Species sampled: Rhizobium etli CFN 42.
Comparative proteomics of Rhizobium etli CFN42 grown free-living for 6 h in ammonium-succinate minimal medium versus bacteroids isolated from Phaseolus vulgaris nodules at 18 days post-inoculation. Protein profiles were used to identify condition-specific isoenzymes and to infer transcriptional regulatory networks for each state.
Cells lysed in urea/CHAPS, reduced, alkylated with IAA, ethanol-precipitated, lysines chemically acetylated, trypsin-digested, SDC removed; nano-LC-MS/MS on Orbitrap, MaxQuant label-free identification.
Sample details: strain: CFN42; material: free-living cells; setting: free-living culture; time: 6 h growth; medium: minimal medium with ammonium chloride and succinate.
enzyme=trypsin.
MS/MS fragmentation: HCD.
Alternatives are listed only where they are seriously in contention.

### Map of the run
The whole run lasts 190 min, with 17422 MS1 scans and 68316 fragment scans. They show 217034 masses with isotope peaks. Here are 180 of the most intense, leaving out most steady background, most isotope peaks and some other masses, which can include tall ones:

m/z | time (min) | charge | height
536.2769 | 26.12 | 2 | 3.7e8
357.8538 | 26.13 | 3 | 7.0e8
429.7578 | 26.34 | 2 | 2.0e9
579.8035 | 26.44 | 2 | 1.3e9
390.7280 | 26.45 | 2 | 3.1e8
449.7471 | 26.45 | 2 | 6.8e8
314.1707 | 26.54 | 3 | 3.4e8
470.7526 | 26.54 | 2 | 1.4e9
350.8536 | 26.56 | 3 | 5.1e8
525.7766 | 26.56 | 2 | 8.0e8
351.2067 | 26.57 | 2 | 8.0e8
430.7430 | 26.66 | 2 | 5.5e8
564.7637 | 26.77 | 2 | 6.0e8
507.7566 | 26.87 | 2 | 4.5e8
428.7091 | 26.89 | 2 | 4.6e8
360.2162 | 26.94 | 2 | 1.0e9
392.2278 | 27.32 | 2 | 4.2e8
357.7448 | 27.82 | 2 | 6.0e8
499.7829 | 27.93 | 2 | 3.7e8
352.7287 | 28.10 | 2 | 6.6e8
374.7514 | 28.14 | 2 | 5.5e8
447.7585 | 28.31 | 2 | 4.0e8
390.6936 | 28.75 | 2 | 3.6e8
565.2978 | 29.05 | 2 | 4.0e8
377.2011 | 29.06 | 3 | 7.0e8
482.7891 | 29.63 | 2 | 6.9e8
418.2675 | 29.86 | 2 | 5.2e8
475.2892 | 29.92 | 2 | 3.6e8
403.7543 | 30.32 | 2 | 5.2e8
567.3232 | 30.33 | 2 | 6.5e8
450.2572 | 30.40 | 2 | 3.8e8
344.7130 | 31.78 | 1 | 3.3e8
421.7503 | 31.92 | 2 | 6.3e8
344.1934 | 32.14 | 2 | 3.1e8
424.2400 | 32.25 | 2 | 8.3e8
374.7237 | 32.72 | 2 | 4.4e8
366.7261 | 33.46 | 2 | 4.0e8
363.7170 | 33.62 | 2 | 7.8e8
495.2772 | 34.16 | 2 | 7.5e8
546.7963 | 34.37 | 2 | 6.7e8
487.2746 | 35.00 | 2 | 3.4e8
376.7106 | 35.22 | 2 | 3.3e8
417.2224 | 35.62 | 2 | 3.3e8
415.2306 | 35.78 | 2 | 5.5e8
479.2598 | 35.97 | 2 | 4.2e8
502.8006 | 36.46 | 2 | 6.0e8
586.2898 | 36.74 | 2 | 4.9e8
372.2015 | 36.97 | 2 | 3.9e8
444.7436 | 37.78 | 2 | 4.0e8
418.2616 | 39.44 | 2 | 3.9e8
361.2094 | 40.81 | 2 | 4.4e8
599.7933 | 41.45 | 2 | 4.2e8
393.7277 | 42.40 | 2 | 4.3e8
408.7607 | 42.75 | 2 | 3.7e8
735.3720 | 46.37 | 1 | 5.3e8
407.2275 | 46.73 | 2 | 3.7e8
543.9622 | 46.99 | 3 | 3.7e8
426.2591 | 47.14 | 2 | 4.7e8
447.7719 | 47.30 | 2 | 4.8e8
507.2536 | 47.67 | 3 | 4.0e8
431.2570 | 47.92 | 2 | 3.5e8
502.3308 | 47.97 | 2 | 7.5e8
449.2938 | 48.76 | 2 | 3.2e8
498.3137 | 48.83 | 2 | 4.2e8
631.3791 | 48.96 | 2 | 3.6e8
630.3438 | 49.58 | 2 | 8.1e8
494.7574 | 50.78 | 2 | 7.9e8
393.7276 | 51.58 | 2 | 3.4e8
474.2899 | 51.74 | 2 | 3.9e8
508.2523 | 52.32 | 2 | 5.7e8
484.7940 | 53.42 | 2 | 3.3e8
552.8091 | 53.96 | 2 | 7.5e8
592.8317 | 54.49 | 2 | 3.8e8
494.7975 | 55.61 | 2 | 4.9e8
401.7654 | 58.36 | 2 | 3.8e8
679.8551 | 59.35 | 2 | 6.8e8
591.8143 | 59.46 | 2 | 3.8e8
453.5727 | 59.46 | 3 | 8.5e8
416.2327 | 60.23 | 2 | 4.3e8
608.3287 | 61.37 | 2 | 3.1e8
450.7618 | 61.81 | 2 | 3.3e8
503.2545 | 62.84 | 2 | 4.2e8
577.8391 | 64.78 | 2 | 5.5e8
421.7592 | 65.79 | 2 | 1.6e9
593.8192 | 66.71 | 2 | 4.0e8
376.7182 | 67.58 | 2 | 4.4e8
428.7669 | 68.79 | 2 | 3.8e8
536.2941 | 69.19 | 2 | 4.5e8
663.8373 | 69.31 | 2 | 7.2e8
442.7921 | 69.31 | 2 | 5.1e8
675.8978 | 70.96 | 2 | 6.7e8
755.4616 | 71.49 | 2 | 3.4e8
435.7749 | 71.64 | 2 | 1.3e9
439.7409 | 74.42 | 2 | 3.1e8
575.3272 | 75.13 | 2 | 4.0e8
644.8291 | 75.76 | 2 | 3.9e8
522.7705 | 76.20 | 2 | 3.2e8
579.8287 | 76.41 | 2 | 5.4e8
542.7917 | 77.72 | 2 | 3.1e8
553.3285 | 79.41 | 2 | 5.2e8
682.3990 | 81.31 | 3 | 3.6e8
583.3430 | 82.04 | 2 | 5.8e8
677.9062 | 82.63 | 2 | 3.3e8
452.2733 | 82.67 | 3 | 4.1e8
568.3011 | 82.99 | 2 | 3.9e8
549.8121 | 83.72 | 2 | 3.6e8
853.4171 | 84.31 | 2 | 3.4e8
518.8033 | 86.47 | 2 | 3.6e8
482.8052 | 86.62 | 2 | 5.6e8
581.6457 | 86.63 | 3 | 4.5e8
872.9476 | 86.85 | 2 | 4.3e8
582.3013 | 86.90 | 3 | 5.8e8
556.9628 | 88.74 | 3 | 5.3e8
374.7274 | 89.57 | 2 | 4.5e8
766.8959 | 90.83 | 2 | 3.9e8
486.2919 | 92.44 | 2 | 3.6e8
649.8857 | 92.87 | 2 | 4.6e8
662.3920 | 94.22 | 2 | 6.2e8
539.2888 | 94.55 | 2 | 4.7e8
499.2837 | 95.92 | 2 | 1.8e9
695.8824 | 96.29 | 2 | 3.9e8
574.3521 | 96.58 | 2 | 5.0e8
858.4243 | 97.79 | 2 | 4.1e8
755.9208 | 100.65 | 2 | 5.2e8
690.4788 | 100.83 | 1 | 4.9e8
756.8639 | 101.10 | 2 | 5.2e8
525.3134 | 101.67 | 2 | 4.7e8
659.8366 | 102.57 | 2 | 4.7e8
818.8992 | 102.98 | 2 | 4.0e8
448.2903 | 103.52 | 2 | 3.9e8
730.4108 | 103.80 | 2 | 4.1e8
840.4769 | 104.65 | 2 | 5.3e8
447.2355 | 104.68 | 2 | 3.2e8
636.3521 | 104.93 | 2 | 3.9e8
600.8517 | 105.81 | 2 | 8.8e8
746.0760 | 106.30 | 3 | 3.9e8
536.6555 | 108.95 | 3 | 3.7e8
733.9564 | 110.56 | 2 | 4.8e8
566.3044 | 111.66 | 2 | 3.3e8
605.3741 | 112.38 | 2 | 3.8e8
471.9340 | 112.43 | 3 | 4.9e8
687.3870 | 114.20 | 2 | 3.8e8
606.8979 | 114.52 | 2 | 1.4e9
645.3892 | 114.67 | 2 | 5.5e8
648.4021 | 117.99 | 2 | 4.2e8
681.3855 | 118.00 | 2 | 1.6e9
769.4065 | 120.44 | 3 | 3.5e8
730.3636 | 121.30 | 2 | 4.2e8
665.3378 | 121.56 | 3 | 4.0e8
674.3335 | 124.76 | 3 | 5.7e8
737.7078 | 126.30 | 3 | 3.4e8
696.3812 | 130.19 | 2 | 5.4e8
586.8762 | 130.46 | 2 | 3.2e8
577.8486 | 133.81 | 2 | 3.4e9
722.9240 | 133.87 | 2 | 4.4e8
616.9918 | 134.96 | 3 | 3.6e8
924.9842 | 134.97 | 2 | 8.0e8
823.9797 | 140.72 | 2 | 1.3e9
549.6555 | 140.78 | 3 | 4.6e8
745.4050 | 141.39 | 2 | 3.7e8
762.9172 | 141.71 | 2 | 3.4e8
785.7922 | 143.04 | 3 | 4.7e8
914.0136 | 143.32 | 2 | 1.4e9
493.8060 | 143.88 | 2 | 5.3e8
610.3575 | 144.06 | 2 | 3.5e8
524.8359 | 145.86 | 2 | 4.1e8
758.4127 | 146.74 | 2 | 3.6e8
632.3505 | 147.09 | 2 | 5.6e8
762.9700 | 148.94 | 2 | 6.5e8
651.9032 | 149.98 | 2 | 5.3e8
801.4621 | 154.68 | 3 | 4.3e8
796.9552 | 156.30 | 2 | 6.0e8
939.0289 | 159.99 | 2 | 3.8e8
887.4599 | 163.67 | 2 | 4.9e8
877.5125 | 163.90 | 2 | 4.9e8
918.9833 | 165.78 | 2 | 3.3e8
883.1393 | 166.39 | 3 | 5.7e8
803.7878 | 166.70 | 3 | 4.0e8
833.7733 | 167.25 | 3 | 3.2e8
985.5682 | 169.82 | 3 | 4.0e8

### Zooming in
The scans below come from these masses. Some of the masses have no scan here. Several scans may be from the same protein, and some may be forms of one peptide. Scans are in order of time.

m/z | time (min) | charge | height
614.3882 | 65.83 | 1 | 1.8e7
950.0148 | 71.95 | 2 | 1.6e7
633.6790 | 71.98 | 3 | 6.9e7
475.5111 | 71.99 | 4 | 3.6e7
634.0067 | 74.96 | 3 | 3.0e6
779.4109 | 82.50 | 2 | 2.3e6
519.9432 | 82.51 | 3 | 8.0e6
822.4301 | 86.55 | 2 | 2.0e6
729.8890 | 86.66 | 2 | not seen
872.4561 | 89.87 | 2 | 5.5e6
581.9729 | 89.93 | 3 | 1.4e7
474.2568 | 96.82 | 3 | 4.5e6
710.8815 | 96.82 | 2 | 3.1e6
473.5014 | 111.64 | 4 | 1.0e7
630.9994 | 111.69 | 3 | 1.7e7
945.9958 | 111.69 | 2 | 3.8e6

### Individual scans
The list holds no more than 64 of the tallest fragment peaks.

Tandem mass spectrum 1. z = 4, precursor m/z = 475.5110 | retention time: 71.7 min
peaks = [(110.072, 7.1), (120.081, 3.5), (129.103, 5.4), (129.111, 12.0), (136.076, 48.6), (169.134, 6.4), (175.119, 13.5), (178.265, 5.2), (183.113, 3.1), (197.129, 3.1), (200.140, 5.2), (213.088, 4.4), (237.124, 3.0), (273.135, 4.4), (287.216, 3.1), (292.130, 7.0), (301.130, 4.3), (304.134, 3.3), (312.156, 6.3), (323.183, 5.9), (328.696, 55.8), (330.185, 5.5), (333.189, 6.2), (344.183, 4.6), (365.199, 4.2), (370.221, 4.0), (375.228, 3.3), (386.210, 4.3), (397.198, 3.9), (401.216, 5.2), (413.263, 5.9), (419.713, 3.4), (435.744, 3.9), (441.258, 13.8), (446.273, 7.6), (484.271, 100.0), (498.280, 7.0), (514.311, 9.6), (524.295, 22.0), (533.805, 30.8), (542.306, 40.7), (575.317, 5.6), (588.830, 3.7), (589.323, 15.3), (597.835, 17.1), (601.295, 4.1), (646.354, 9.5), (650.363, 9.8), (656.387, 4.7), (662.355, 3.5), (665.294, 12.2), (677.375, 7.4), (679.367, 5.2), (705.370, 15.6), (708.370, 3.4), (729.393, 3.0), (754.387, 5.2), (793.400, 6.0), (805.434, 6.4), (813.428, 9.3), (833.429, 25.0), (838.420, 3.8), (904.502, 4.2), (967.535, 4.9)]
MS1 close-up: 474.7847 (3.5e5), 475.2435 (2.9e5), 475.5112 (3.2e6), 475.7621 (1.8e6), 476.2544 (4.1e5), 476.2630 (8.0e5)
Fragment matches: 175.119 y1, 401.216 y3, 656.387 y5, 328.696 y5++, 386.210 y6++, 435.744 y7++, 967.535 y8, 484.271 y8++, 323.183 y8+++, 533.805 y9++, 597.835 y10++, 679.367 y11++, 370.221 b4, 441.258 b5, 542.306 b6, 705.370 b7, 833.429 b8, 754.387 y6-NH3, 588.830 y10-H2O++, 589.323 y10-NH3++, 813.428 y15-H2O++, 524.295 b6-H2O, 344.183 b7-H2O++, 413.263 a5, 514.311 a6, 677.375 a7, 805.434 a8, 169.134 VP-CO internal, 197.129 VP internal, 292.130 YQ internal, 312.156 PVD internal, 136.076 imm(Y)
Peptide: RVGGATYQVPVDVRPER [0.99]
From: Small ribosomal subunit protein uS7 (rpsG, Q2K9M0)

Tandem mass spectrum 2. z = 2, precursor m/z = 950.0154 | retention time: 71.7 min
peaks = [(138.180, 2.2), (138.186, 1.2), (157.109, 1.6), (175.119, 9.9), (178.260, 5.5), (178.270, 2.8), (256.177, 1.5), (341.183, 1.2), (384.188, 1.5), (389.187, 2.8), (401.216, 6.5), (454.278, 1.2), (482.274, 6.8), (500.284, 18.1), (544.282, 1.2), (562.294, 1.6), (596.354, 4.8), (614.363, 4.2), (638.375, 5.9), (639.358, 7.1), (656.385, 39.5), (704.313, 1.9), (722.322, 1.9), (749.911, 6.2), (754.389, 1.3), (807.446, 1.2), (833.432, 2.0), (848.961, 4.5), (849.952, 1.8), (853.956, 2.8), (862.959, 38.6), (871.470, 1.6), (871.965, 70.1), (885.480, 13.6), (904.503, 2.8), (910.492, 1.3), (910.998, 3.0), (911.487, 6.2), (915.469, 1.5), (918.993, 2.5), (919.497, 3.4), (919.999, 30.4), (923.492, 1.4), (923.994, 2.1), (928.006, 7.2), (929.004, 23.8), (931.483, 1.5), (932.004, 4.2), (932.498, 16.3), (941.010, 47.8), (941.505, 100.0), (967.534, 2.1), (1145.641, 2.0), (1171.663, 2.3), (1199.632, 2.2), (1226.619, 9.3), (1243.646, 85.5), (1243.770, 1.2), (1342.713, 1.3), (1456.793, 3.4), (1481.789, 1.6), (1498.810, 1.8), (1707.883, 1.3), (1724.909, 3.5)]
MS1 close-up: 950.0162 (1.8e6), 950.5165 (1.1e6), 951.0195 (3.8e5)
Same neutral mass as scan 1, in a different charge state and at about the same time. Shared peaks include that scan's b8, y1, y3, y5 and y8.
Fragment matches: 175.119 y1, 401.216 y3, 656.385 y5, 967.534 y8, 871.965 y16++, 256.177 b2, 833.432 b8, 932.498 b9, 1243.646 b12, 1342.713 b13, 1498.810 b14, 749.911 b14++, 1724.909 b16, 862.959 b16++, 157.109 y1-H2O, 384.188 y3-NH3, 638.375 y5-H2O, 639.358 y5-NH3, 754.389 y6-NH3, 915.469 b9-NH3, 1226.619 b12-NH3, 1481.789 b14-NH3, 1707.883 b16-NH3, 853.956 b16-H2O++, 904.503 a9, 941.010 parent-H2O++, 941.505 parent-NH3++, 482.274 VRPE internal
Peptide: RVGGATYQVPVDVRPER [0.99]
From: Small ribosomal subunit protein uS7 (rpsG, Q2K9M0)

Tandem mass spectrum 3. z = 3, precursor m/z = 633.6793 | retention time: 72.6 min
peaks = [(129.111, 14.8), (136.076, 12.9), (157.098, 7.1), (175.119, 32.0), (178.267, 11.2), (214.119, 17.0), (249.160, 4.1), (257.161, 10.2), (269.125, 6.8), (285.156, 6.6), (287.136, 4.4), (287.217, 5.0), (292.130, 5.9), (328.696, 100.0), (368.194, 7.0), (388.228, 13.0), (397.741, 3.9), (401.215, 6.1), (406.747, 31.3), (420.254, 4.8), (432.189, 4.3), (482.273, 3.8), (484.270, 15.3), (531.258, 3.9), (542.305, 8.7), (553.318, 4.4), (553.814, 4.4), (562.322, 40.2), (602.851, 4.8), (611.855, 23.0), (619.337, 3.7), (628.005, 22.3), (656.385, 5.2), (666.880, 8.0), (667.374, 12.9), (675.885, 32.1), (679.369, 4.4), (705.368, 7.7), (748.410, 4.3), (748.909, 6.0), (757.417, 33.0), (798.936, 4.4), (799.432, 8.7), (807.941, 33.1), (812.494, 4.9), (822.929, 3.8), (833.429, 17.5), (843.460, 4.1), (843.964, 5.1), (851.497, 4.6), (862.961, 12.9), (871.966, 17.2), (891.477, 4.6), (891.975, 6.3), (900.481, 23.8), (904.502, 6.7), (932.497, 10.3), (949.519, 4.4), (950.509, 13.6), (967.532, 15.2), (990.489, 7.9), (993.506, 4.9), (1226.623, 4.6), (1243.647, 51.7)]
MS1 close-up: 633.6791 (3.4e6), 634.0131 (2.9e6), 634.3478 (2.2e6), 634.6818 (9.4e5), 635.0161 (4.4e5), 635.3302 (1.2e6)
Fragment matches: 175.119 y1, 812.494 y6, 406.747 y6++, 562.322 y9++, 611.855 y10++, 675.885 y11++, 757.417 y12++, 807.941 y13++, 843.460 y14++, 871.966 y15++, 900.481 y16++, 157.098 b2, 214.119 b3, 285.156 b4, 862.961 b16++, 397.741 y6-H2O++, 553.318 y9-H2O++, 553.814 y9-NH3++, 602.851 y10-H2O++, 666.880 y11-H2O++, 667.374 y11-NH3++, 748.410 y12-H2O++, 748.909 y12-NH3++, 798.936 y13-H2O++, 799.432 y13-NH3++, 891.477 y16-H2O++, 891.975 y16-NH3++, 368.194 b5-H2O, 531.258 b6-H2O, 257.161 a4, 628.005 parent-NH3+++, 287.136 GGAT internal, 292.130 YQ internal, 482.273 VRPE internal, 136.076 imm(Y), 843.964 y14++ isotope
Peptide: VGGATYQVPVDVRPERR [0.65] or RVGGATYQVPVDVRPER [0.25]

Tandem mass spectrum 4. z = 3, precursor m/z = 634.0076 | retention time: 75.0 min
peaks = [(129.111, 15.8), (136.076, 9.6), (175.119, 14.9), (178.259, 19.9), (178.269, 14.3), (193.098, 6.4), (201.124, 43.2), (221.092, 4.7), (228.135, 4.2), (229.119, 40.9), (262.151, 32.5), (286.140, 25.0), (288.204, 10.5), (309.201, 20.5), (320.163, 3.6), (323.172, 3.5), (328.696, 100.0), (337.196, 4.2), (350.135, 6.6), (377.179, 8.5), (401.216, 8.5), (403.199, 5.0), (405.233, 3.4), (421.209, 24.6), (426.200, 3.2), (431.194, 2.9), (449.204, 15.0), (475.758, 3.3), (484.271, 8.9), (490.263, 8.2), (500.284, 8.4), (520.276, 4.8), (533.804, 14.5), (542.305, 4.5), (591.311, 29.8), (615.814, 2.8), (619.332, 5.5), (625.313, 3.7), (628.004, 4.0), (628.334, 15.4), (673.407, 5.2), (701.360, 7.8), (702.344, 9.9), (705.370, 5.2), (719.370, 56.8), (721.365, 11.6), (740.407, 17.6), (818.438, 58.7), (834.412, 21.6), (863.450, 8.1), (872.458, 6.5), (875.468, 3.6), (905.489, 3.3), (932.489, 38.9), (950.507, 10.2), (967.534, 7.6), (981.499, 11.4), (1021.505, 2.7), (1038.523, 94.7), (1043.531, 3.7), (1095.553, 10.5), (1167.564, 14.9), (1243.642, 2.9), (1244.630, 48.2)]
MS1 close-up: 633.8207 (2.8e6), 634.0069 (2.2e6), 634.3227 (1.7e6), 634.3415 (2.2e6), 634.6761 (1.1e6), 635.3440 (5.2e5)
Against scan 2, the neutral mass is about 0.98 Da heavier. Recurring here: scan 2's y1, y3 and y8. Moved by the same mass, divided by the ion's charge: scan 2's b8 to 834.412, b12 to 1244.630, b16++ to 863.450, y16++ to 872.458.
Fragment matches: 175.119 y1, 401.216 y3, 328.696 y5++, 967.534 y8, 484.271 y8++, 533.804 y9++, 872.458 y16++, 542.305 b6, 705.370 b7, 834.412 b8, 1244.630 b12, 863.450 b16++, 950.507 y8-NH3, 475.758 y8-NH3++, 628.004 parent-H2O+++, 628.334 parent-NH3+++, 136.076 imm(Y)
Peptide: RVGGATYQ[+0.9840]VPVDVRPER [0.99]
From: Small ribosomal subunit protein uS7 (rpsG, Q2K9M0)

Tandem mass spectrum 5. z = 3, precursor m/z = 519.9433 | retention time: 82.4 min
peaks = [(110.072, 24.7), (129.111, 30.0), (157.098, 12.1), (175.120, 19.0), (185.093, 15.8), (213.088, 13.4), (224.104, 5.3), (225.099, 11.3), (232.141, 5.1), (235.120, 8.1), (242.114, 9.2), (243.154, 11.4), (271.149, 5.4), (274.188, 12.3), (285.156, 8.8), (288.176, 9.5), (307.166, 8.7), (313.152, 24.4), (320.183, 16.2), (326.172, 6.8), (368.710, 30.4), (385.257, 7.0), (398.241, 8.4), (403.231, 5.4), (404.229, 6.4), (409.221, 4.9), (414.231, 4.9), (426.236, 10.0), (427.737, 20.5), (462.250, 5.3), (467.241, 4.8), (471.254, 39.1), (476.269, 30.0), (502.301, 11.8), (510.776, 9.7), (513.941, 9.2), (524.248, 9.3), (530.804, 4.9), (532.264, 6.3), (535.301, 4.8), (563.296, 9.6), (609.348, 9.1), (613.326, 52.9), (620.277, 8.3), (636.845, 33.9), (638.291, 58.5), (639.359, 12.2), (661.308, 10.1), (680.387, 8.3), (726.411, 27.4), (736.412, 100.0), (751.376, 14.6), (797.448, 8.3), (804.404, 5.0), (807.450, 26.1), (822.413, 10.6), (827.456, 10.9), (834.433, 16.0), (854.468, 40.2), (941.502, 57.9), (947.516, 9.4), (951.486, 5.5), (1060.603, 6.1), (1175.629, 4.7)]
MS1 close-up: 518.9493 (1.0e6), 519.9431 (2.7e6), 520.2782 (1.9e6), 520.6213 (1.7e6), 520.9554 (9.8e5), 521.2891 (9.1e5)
Fragment matches: 175.120 y1, 274.188 y2, 403.231 y3, 502.301 y4, 639.359 y5, 320.183 y5++, 736.412 y6, 368.710 y6++, 807.450 y7, 404.229 y7++, 225.099 b2, 409.221 b4, 524.248 b5, 638.291 b6, 751.376 b7, 822.413 b8, 620.277 b6-H2O, 804.404 b8-H2O, 513.941 parent-H2O+++, 110.072 imm(H)
Peptide: HSALDNIAPHVEVR [0.99]
From: Small ribosomal subunit protein uS7 (rpsG, Q2K9M0)

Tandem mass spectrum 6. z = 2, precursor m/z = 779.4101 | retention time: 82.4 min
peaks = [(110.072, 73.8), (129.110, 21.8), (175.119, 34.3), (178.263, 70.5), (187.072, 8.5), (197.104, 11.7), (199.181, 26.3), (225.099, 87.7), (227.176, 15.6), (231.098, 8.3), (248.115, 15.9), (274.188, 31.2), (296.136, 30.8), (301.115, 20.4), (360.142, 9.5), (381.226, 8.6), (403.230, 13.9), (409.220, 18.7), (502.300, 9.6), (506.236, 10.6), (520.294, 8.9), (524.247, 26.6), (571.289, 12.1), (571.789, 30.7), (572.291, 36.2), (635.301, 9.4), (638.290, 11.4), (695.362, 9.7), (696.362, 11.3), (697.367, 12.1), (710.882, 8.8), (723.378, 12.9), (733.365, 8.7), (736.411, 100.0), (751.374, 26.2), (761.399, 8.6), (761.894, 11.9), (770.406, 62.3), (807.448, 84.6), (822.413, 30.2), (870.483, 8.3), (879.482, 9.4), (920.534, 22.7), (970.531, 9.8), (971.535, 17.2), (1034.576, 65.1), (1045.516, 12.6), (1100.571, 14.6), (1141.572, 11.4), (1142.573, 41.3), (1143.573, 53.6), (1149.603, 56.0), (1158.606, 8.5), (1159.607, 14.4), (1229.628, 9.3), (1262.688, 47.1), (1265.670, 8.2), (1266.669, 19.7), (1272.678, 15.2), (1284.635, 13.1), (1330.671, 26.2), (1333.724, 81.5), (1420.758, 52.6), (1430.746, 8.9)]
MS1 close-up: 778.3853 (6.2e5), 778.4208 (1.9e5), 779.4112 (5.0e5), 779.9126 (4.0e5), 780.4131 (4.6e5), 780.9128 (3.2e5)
The same neutral mass as scan 5, in a different charge state and at about the same time. Recurring here: that scan's b7, b8, y1, y2, y3, y4, y6 and y7.
Fragment matches: 175.119 y1, 274.188 y2, 403.230 y3, 502.300 y4, 736.411 y6, 807.448 y7, 920.534 y8, 1034.576 y9, 1149.603 y10, 1262.688 y11, 1333.724 y12, 1420.758 y13, 710.882 y13++, 225.099 b2, 296.136 b3, 409.220 b4, 524.247 b5, 638.290 b6, 751.374 b7, 822.413 b8, 1284.635 b12, 506.236 b5-H2O, 733.365 b7-H2O, 197.104 a2, 381.226 a4, 723.378 a7, 770.406 parent-H2O++, 110.072 imm(H)
Peptide: HSALDNIAPHVEVR [0.99]
From: Small ribosomal subunit protein uS7 (rpsG, Q2K9M0)

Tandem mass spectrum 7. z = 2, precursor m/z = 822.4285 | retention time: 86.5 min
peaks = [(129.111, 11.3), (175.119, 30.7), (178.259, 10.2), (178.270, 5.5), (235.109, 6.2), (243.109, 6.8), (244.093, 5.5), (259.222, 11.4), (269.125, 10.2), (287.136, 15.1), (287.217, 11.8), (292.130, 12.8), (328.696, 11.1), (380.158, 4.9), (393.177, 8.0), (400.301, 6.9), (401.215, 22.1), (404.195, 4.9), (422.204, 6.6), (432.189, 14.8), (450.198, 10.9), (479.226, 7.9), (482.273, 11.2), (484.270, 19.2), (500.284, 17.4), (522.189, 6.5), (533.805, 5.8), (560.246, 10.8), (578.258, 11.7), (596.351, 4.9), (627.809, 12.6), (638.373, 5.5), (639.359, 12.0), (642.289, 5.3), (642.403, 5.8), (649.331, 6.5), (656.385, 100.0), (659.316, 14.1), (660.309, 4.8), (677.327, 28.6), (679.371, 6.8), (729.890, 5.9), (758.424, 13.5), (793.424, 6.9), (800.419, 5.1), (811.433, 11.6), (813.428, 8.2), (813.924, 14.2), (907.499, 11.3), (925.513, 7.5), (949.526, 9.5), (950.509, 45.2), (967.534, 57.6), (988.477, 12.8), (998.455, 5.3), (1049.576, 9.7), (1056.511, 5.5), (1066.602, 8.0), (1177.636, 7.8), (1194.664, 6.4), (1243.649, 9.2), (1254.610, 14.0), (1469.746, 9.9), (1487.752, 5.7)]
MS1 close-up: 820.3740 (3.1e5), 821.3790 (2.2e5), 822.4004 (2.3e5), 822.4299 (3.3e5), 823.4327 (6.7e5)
Compared with scan 1, this peptide measures about 255.17 Da lighter. Recurring here: that scan's y1, y3, y5, y8, y8++, y9++ and y11++. Shifted by that mass: scan 1's b6 to 287.136 (b4 here), b7 to 450.198 (b5 here), b8 to 578.258 (b6 here).
Fragment matches: 175.119 y1, 401.215 y3, 656.385 y5, 967.534 y8, 484.270 y8++, 1066.602 y9, 533.805 y9++, 1194.664 y10, 679.371 y11++, 729.890 y12++, 287.136 b4, 450.198 b5, 578.258 b6, 677.327 b7, 988.477 b10, 1243.649 b12, 1469.746 b14, 638.373 y5-H2O, 639.359 y5-NH3, 949.526 y8-H2O, 950.509 y8-NH3, 1049.576 y9-NH3, 1177.636 y10-NH3, 269.125 b4-H2O, 432.189 b5-H2O, 560.246 b6-H2O, 659.316 b7-H2O, 422.204 a5, 649.331 a7, 813.428 parent-H2O++, 813.924 parent-NH3++, 292.130 YQ internal, 393.177 TYQ internal, 482.273 VRPE internal
Peptide: GGATYQVPVDVRPER [0.99]
From: Small ribosomal subunit protein uS7 (rpsG, Q2K9M0)

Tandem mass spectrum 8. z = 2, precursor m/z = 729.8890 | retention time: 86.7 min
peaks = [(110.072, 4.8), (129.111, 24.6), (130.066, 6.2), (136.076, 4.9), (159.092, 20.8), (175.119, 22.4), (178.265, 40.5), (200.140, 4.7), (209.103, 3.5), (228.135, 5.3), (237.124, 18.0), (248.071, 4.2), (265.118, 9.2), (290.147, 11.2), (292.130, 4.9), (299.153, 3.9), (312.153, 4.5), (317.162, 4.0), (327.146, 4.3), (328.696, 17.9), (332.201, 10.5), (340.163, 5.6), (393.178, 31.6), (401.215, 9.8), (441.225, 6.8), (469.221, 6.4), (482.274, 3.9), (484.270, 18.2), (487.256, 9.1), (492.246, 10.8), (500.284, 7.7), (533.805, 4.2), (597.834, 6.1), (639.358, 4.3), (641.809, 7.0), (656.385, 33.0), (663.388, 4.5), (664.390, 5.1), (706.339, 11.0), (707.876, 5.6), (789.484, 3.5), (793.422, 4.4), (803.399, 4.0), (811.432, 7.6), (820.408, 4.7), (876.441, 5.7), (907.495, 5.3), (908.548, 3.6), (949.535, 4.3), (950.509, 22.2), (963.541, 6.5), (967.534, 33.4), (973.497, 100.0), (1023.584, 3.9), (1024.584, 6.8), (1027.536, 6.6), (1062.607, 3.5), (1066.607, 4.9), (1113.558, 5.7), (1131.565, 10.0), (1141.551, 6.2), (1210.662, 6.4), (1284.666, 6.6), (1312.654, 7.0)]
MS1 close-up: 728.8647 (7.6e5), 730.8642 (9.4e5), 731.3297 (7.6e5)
Against scan 7, the neutral mass is about 185.08 Da lighter. Recurring here: that scan's y1, y3, y5, y8, y8++, y9 and y9++. Moved by the same mass: scan 7's b5 to 265.118 (b2 here), b6 to 393.178 (b3 here), b7 to 492.246 (b4 here), b10 to 803.399 (b7 here), b14 to 1284.666 (b11 here).
Fragment matches: 175.119 y1, 401.215 y3, 656.385 y5, 967.534 y8, 484.270 y8++, 1066.607 y9, 533.805 y9++, 597.834 y10++, 265.118 b2, 393.178 b3, 492.246 b4, 803.399 b7, 1284.666 b11, 639.358 y5-NH3, 950.509 y8-NH3, 237.124 a2, 312.153 PVD internal, 482.274 VRPE internal, 136.076 imm(Y)
Peptide: TYQVPVDVRPER [0.98]
From: Small ribosomal subunit protein uS7 (rpsG, Q2K9M0)

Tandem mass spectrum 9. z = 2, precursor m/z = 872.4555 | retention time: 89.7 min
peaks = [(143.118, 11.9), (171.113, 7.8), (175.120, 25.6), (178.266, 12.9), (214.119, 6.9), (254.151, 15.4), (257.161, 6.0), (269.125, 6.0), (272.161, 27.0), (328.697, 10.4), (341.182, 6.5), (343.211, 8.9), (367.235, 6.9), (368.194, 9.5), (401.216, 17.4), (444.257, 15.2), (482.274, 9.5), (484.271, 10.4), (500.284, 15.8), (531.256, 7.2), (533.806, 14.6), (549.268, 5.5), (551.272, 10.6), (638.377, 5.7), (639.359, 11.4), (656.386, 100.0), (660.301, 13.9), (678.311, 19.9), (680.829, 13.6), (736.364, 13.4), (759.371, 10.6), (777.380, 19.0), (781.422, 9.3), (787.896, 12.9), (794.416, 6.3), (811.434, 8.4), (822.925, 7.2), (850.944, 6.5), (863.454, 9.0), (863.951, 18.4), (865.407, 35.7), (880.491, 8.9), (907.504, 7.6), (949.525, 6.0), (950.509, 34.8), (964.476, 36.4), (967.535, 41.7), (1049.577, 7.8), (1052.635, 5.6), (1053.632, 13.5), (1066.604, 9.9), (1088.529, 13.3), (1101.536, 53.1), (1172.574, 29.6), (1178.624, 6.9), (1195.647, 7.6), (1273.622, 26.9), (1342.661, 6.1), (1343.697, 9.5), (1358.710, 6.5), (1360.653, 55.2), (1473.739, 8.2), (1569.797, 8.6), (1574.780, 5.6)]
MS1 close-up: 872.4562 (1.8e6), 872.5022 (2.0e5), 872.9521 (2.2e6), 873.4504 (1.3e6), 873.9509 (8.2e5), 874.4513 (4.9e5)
Compared with scan 4, this peptide measures about 156.10 Da lighter. Recurring here: scan 4's y1, y3, y8, y8++ and y9++. Shifted by that mass, divided by the ion's charge: that scan's b7 to 549.268 (b6 here), b8 to 678.311 (b7 here), b12 to 1088.529 (b11 here), y16++ to 794.416 (y14++ here).
Fragment matches: 175.120 y1, 401.216 y3, 656.386 y5, 967.535 y8, 484.271 y8++, 1066.604 y9, 533.806 y9++, 1195.647 y10, 1358.710 y11, 794.416 y14++, 822.925 y15++, 214.119 b3, 549.268 b6, 678.311 b7, 777.380 b8, 1088.529 b11, 1343.697 b13, 1569.797 b15, 638.377 y5-H2O, 639.359 y5-NH3, 949.525 y8-H2O, 950.509 y8-NH3, 1049.577 y9-NH3, 1178.624 y10-NH3, 368.194 b5-H2O, 531.256 b6-H2O, 660.301 b7-H2O, 759.371 b8-H2O, 863.454 parent-H2O++, 863.951 parent-NH3++, 482.274 VRPE internal
Peptide: VGGATYQ[+0.9840]VPVDVRPER [0.99]
From: Small ribosomal subunit protein uS7 (rpsG, Q2K9M0)

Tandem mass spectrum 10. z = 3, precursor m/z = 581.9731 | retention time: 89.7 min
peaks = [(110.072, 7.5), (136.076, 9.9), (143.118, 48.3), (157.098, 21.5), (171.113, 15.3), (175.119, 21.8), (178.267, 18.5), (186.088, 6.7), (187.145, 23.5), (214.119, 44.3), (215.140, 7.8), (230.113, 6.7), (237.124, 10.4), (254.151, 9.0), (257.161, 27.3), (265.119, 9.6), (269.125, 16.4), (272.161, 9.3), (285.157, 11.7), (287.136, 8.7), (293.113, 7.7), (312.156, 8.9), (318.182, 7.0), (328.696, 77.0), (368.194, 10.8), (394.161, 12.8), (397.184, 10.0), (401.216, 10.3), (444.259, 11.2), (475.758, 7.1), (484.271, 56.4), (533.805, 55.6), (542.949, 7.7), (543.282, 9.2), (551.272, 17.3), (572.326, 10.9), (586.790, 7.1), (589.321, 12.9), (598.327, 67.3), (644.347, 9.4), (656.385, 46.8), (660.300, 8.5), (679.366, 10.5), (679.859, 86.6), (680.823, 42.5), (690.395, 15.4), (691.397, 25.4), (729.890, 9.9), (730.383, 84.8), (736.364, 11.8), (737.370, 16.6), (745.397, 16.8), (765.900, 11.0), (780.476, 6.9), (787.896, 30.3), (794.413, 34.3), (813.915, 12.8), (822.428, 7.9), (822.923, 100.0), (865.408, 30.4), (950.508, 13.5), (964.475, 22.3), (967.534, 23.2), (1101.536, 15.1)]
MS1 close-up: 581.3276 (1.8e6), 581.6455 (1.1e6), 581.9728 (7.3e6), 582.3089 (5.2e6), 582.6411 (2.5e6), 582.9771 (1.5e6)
The same neutral mass as scan 9, in a different charge state and at about the same time. The peaks in common include that scan's y1, y3, y5, y8, y8++, y9++, y14++ and y15++.
Fragment matches: 175.119 y1, 401.216 y3, 656.385 y5, 328.696 y5++, 967.534 y8, 484.271 y8++, 533.805 y9++, 598.327 y10++, 679.859 y11++, 730.383 y12++, 765.900 y13++, 794.413 y14++, 822.923 y15++, 157.098 b2, 214.119 b3, 285.157 b4, 287.136 y2-NH3, 950.508 y8-NH3, 475.758 y8-NH3++, 589.321 y10-H2O++, 813.915 y15-H2O++, 368.194 b5-H2O, 660.300 b7-H2O, 257.161 a4, 186.088 GGA internal, 230.113 GAT internal, 237.124 TY-CO internal, 265.119 TY internal, 293.113 YQ[+0.9840] internal, 312.156 PVD internal, 394.161 TYQ[+0.9840] internal, 136.076 imm(Y)
Peptide: VGGATYQ[+0.9840]VPVDVRPER [0.99]
From: Small ribosomal subunit protein uS7 (rpsG, Q2K9M0)

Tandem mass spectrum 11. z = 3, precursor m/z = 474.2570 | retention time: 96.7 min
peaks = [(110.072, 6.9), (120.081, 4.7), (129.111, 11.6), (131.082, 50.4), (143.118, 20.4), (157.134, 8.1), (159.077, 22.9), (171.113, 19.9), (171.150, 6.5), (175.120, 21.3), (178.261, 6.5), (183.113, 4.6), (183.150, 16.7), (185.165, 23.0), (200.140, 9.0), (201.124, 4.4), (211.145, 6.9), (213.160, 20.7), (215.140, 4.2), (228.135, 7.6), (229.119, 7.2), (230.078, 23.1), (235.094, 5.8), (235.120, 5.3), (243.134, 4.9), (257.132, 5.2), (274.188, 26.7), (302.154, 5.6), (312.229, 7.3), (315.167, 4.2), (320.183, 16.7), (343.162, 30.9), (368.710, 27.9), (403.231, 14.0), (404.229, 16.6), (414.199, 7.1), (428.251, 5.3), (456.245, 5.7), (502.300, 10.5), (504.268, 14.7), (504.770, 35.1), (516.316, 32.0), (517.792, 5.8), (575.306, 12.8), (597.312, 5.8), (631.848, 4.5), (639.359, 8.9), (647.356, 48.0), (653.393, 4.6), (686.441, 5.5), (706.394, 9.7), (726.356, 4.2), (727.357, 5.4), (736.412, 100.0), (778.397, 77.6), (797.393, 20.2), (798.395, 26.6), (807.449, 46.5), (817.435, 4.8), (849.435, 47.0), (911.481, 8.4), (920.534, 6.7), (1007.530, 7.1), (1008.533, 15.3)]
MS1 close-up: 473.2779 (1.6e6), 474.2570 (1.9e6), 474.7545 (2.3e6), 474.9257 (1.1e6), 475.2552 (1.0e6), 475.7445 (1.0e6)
Compared with scan 6, the neutral mass is about 137.06 Da lighter. Recurring here: that scan's y1, y2, y3, y4, y6, y7 and y8. Moved by the same mass: scan 6's b3 to 159.077 (b2 here).
Fragment matches: 175.120 y1, 274.188 y2, 403.231 y3, 502.300 y4, 639.359 y5, 320.183 y5++, 736.412 y6, 368.710 y6++, 807.449 y7, 404.229 y7++, 920.534 y8, 517.792 y9++, 575.306 y10++, 631.848 y11++, 159.077 b2, 131.082 a2, 343.162 LDN internal, 414.199 ALDN internal, 456.245 LDNI internal, 110.072 imm(H)
Peptide: SALDNIAPHVEVR [0.99]
From: Small ribosomal subunit protein uS7 (rpsG, Q2K9M0)

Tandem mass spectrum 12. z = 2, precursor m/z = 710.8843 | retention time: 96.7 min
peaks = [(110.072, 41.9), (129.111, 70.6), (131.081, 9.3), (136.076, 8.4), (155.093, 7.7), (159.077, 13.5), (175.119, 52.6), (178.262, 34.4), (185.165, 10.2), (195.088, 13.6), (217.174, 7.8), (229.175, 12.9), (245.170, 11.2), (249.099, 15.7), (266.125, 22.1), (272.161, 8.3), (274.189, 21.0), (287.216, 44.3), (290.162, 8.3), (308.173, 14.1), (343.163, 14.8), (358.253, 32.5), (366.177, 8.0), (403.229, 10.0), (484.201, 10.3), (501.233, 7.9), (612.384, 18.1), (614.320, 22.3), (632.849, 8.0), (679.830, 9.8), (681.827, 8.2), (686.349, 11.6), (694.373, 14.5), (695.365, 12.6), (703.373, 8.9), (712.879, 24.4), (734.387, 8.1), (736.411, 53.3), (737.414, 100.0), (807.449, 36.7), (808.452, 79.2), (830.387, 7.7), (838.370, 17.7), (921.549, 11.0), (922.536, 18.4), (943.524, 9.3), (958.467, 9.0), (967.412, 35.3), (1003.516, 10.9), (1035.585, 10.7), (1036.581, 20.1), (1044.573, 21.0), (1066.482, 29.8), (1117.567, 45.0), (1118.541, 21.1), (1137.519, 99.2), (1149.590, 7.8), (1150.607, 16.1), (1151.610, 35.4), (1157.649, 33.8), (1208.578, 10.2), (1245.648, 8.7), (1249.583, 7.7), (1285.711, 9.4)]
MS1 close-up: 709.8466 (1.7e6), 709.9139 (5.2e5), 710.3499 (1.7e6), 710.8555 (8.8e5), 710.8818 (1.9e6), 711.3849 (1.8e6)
Same neutral mass as scan 11, in a different charge state and at about the same time. Shared peaks include scan 11's b2, y1, y2, y3, y6 and y7.
Fragment matches: 175.119 y1, 274.189 y2, 403.229 y3, 736.411 y6, 807.449 y7, 1149.590 y10, 159.077 b2, 272.161 b3, 501.233 b5, 614.320 b6, 1245.648 y11-NH3, 484.201 b5-NH3, 131.081 a2, 343.163 LDN internal, 366.177 HVE internal, 110.072 imm(H)
Peptide: SALDNIAPHVEVR [0.99]
From: Small ribosomal subunit protein uS7 (rpsG, Q2K9M0)

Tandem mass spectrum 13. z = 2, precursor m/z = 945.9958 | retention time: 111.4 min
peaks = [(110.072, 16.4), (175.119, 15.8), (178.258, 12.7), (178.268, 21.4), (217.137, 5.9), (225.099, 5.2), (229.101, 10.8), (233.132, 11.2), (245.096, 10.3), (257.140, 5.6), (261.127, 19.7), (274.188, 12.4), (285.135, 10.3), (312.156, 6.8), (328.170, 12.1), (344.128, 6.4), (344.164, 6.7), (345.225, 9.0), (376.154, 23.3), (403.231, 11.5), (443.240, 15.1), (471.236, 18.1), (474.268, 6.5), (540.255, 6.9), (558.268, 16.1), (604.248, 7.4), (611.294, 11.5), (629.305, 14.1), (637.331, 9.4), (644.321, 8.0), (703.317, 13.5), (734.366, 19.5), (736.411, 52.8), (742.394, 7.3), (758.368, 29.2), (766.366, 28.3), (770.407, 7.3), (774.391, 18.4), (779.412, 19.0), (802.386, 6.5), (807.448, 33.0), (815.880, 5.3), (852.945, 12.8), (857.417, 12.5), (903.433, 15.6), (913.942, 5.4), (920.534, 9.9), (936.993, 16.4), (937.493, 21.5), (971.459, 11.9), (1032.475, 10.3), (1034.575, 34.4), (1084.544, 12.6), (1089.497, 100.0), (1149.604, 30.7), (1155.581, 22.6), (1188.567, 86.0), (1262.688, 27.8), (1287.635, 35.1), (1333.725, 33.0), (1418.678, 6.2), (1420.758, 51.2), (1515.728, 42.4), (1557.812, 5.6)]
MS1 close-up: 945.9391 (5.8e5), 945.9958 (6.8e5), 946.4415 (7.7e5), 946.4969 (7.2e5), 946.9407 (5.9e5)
Against scan 5, the neutral mass is about 333.17 Da heavier. The peaks in common include that scan's y1, y2, y3, y6 and y7. Moved by the same mass: that scan's b2 to 558.268 (b5 here), b4 to 742.394 (b7 here), b5 to 857.417 (b8 here), b6 to 971.459 (b9 here), b7 to 1084.544 (b10 here).
Fragment matches: 175.119 y1, 274.188 y2, 403.231 y3, 736.411 y6, 807.448 y7, 920.534 y8, 1034.575 y9, 1149.604 y10, 1262.688 y11, 1333.725 y12, 1420.758 y13, 1557.812 y14, 779.412 y14++, 852.945 y15++, 471.236 b4, 558.268 b5, 629.305 b6, 742.394 b7, 857.417 b8, 971.459 b9, 1084.544 b10, 1155.581 b11, 770.407 y14-H2O++, 540.255 b5-H2O, 611.294 b6-H2O, 443.240 a4, 936.993 parent-H2O++, 225.099 HS internal, 257.140 FH-CO internal, 285.135 FH internal, 110.072 imm(H), 937.493 parent-H2O++ isotope
Peptide: SVFHSALDNIAPHVEVR [0.99]
From: Small ribosomal subunit protein uS7 (rpsG, Q2K9M0)

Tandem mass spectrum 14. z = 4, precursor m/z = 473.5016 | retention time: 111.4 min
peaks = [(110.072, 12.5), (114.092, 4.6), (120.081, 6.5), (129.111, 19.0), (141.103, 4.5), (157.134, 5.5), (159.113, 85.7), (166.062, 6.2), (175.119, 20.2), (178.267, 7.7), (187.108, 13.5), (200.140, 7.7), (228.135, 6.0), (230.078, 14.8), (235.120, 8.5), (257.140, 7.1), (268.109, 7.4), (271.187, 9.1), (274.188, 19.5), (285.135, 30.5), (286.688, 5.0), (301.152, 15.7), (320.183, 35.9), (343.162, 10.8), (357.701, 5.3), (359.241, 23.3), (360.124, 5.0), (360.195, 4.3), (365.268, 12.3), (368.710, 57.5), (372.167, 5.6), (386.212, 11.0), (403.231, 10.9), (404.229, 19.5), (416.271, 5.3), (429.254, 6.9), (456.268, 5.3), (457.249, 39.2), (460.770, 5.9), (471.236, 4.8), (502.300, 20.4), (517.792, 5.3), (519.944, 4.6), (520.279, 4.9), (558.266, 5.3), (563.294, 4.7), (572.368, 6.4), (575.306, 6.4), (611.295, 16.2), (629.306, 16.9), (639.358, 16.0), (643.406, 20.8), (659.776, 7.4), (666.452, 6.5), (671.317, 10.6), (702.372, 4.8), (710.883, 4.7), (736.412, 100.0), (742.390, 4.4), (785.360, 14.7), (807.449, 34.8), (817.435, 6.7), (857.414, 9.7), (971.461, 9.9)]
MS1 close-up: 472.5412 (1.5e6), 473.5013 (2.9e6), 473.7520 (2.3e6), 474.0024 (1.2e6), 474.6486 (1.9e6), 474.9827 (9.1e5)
The same neutral mass as scan 13, in a different charge state and at about the same time. The peaks in common include scan 13's b7, b8, b9, y1, y2, y3, y6 and y7.
Fragment matches: 175.119 y1, 274.188 y2, 403.231 y3, 502.300 y4, 639.358 y5, 320.183 y5++, 736.412 y6, 368.710 y6++, 807.449 y7, 404.229 y7++, 460.770 y8++, 517.792 y9++, 575.306 y10++, 710.883 y13++, 519.944 y14+++, 187.108 b2, 471.236 b4, 558.266 b5, 629.306 b6, 742.390 b7, 857.414 b8, 971.461 b9, 360.195 y6-NH3++, 702.372 y13-NH3++, 611.295 b6-H2O, 159.113 a2, 200.140 NI-CO internal, 228.135 NI internal, 230.078 DN internal, 235.120 PH internal, 257.140 FH-CO internal, 285.135 FH internal, 343.162 LDN internal, 372.167 FHS internal, 110.072 imm(H), 120.081 imm(F), 520.279 y14+++ isotope
Peptide: SVFHSALDNIAPHVEVR [0.99]
From: Small ribosomal subunit protein uS7 (rpsG, Q2K9M0)

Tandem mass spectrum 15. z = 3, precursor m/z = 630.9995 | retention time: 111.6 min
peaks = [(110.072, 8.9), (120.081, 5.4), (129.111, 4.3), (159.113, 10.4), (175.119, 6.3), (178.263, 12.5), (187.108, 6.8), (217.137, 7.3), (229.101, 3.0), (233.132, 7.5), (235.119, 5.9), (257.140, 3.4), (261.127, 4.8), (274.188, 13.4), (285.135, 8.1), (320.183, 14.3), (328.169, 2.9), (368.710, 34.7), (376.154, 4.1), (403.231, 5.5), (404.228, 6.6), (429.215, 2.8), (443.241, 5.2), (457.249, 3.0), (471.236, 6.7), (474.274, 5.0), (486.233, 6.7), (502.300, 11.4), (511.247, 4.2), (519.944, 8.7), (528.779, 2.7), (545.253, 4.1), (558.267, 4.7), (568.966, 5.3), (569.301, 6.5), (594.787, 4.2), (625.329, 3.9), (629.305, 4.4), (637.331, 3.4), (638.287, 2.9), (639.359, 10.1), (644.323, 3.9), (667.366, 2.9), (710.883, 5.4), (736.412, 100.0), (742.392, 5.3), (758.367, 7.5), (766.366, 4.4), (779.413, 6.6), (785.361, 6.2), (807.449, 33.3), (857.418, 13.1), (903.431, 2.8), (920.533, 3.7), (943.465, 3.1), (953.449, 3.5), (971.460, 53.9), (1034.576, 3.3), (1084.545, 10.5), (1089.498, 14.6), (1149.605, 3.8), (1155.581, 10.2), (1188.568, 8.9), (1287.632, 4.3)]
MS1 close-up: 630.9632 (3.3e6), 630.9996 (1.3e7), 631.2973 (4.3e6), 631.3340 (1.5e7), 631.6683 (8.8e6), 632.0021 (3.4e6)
The same neutral mass as scan 13, at another charge and at about the same time. Recurring here: scan 13's y2, y3, y6, y7, y8, y9, y10 and y14++.
Fragment matches: 175.119 y1, 274.188 y2, 403.231 y3, 502.300 y4, 639.359 y5, 320.183 y5++, 736.412 y6, 368.710 y6++, 807.449 y7, 404.228 y7++, 920.533 y8, 1034.576 y9, 1149.605 y10, 667.366 y12++, 710.883 y13++, 779.413 y14++, 519.944 y14+++, 568.966 y15+++, 187.108 b2, 471.236 b4, 558.267 b5, 629.305 b6, 742.392 b7, 857.418 b8, 429.215 b8++, 971.460 b9, 486.233 b9++, 1084.545 b10, 1155.581 b11, 953.449 b9-H2O, 159.113 a2, 443.241 a4, 943.465 a9, 625.329 parent-NH3+++, 235.119 PH internal, 257.140 FH-CO internal, 285.135 FH internal, 110.072 imm(H), 120.081 imm(F), 569.301 y15+++ isotope
Peptide: SVFHSALDNIAPHVEVR [0.99]
From: Small ribosomal subunit protein uS7 (rpsG, Q2K9M0)

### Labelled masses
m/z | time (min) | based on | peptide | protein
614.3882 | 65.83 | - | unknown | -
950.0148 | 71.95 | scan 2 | RVGGATYQVPVDVRPER | rpsG
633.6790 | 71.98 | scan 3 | VGGATYQVPVDVRPERR (uncertain) | -
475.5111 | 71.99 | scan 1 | RVGGATYQVPVDVRPER | rpsG
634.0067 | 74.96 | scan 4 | RVGGATYQ[+0.9840]VPVDVRPER | rpsG
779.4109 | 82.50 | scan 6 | HSALDNIAPHVEVR | rpsG
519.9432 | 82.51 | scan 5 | HSALDNIAPHVEVR | rpsG
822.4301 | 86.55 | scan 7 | GGATYQVPVDVRPER | rpsG
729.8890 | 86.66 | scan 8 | TYQVPVDVRPER | rpsG
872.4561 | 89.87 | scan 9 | VGGATYQ[+0.9840]VPVDVRPER | rpsG
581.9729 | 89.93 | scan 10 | VGGATYQ[+0.9840]VPVDVRPER | rpsG
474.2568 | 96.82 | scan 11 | SALDNIAPHVEVR | rpsG
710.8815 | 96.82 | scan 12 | SALDNIAPHVEVR | rpsG
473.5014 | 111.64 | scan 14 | SVFHSALDNIAPHVEVR | rpsG
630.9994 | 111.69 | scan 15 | SVFHSALDNIAPHVEVR | rpsG
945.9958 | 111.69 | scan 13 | SVFHSALDNIAPHVEVR | rpsG

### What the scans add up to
- Scans 1, 2, 4, 5, 6, 7, 8, 9, 10, 11, 12, 13, 14 and 15: 7 peptides of Small ribosomal subunit protein uS7 (rpsG, Q2K9M0). These scans cover residues 60-76 and 79-95 of its 156 residues.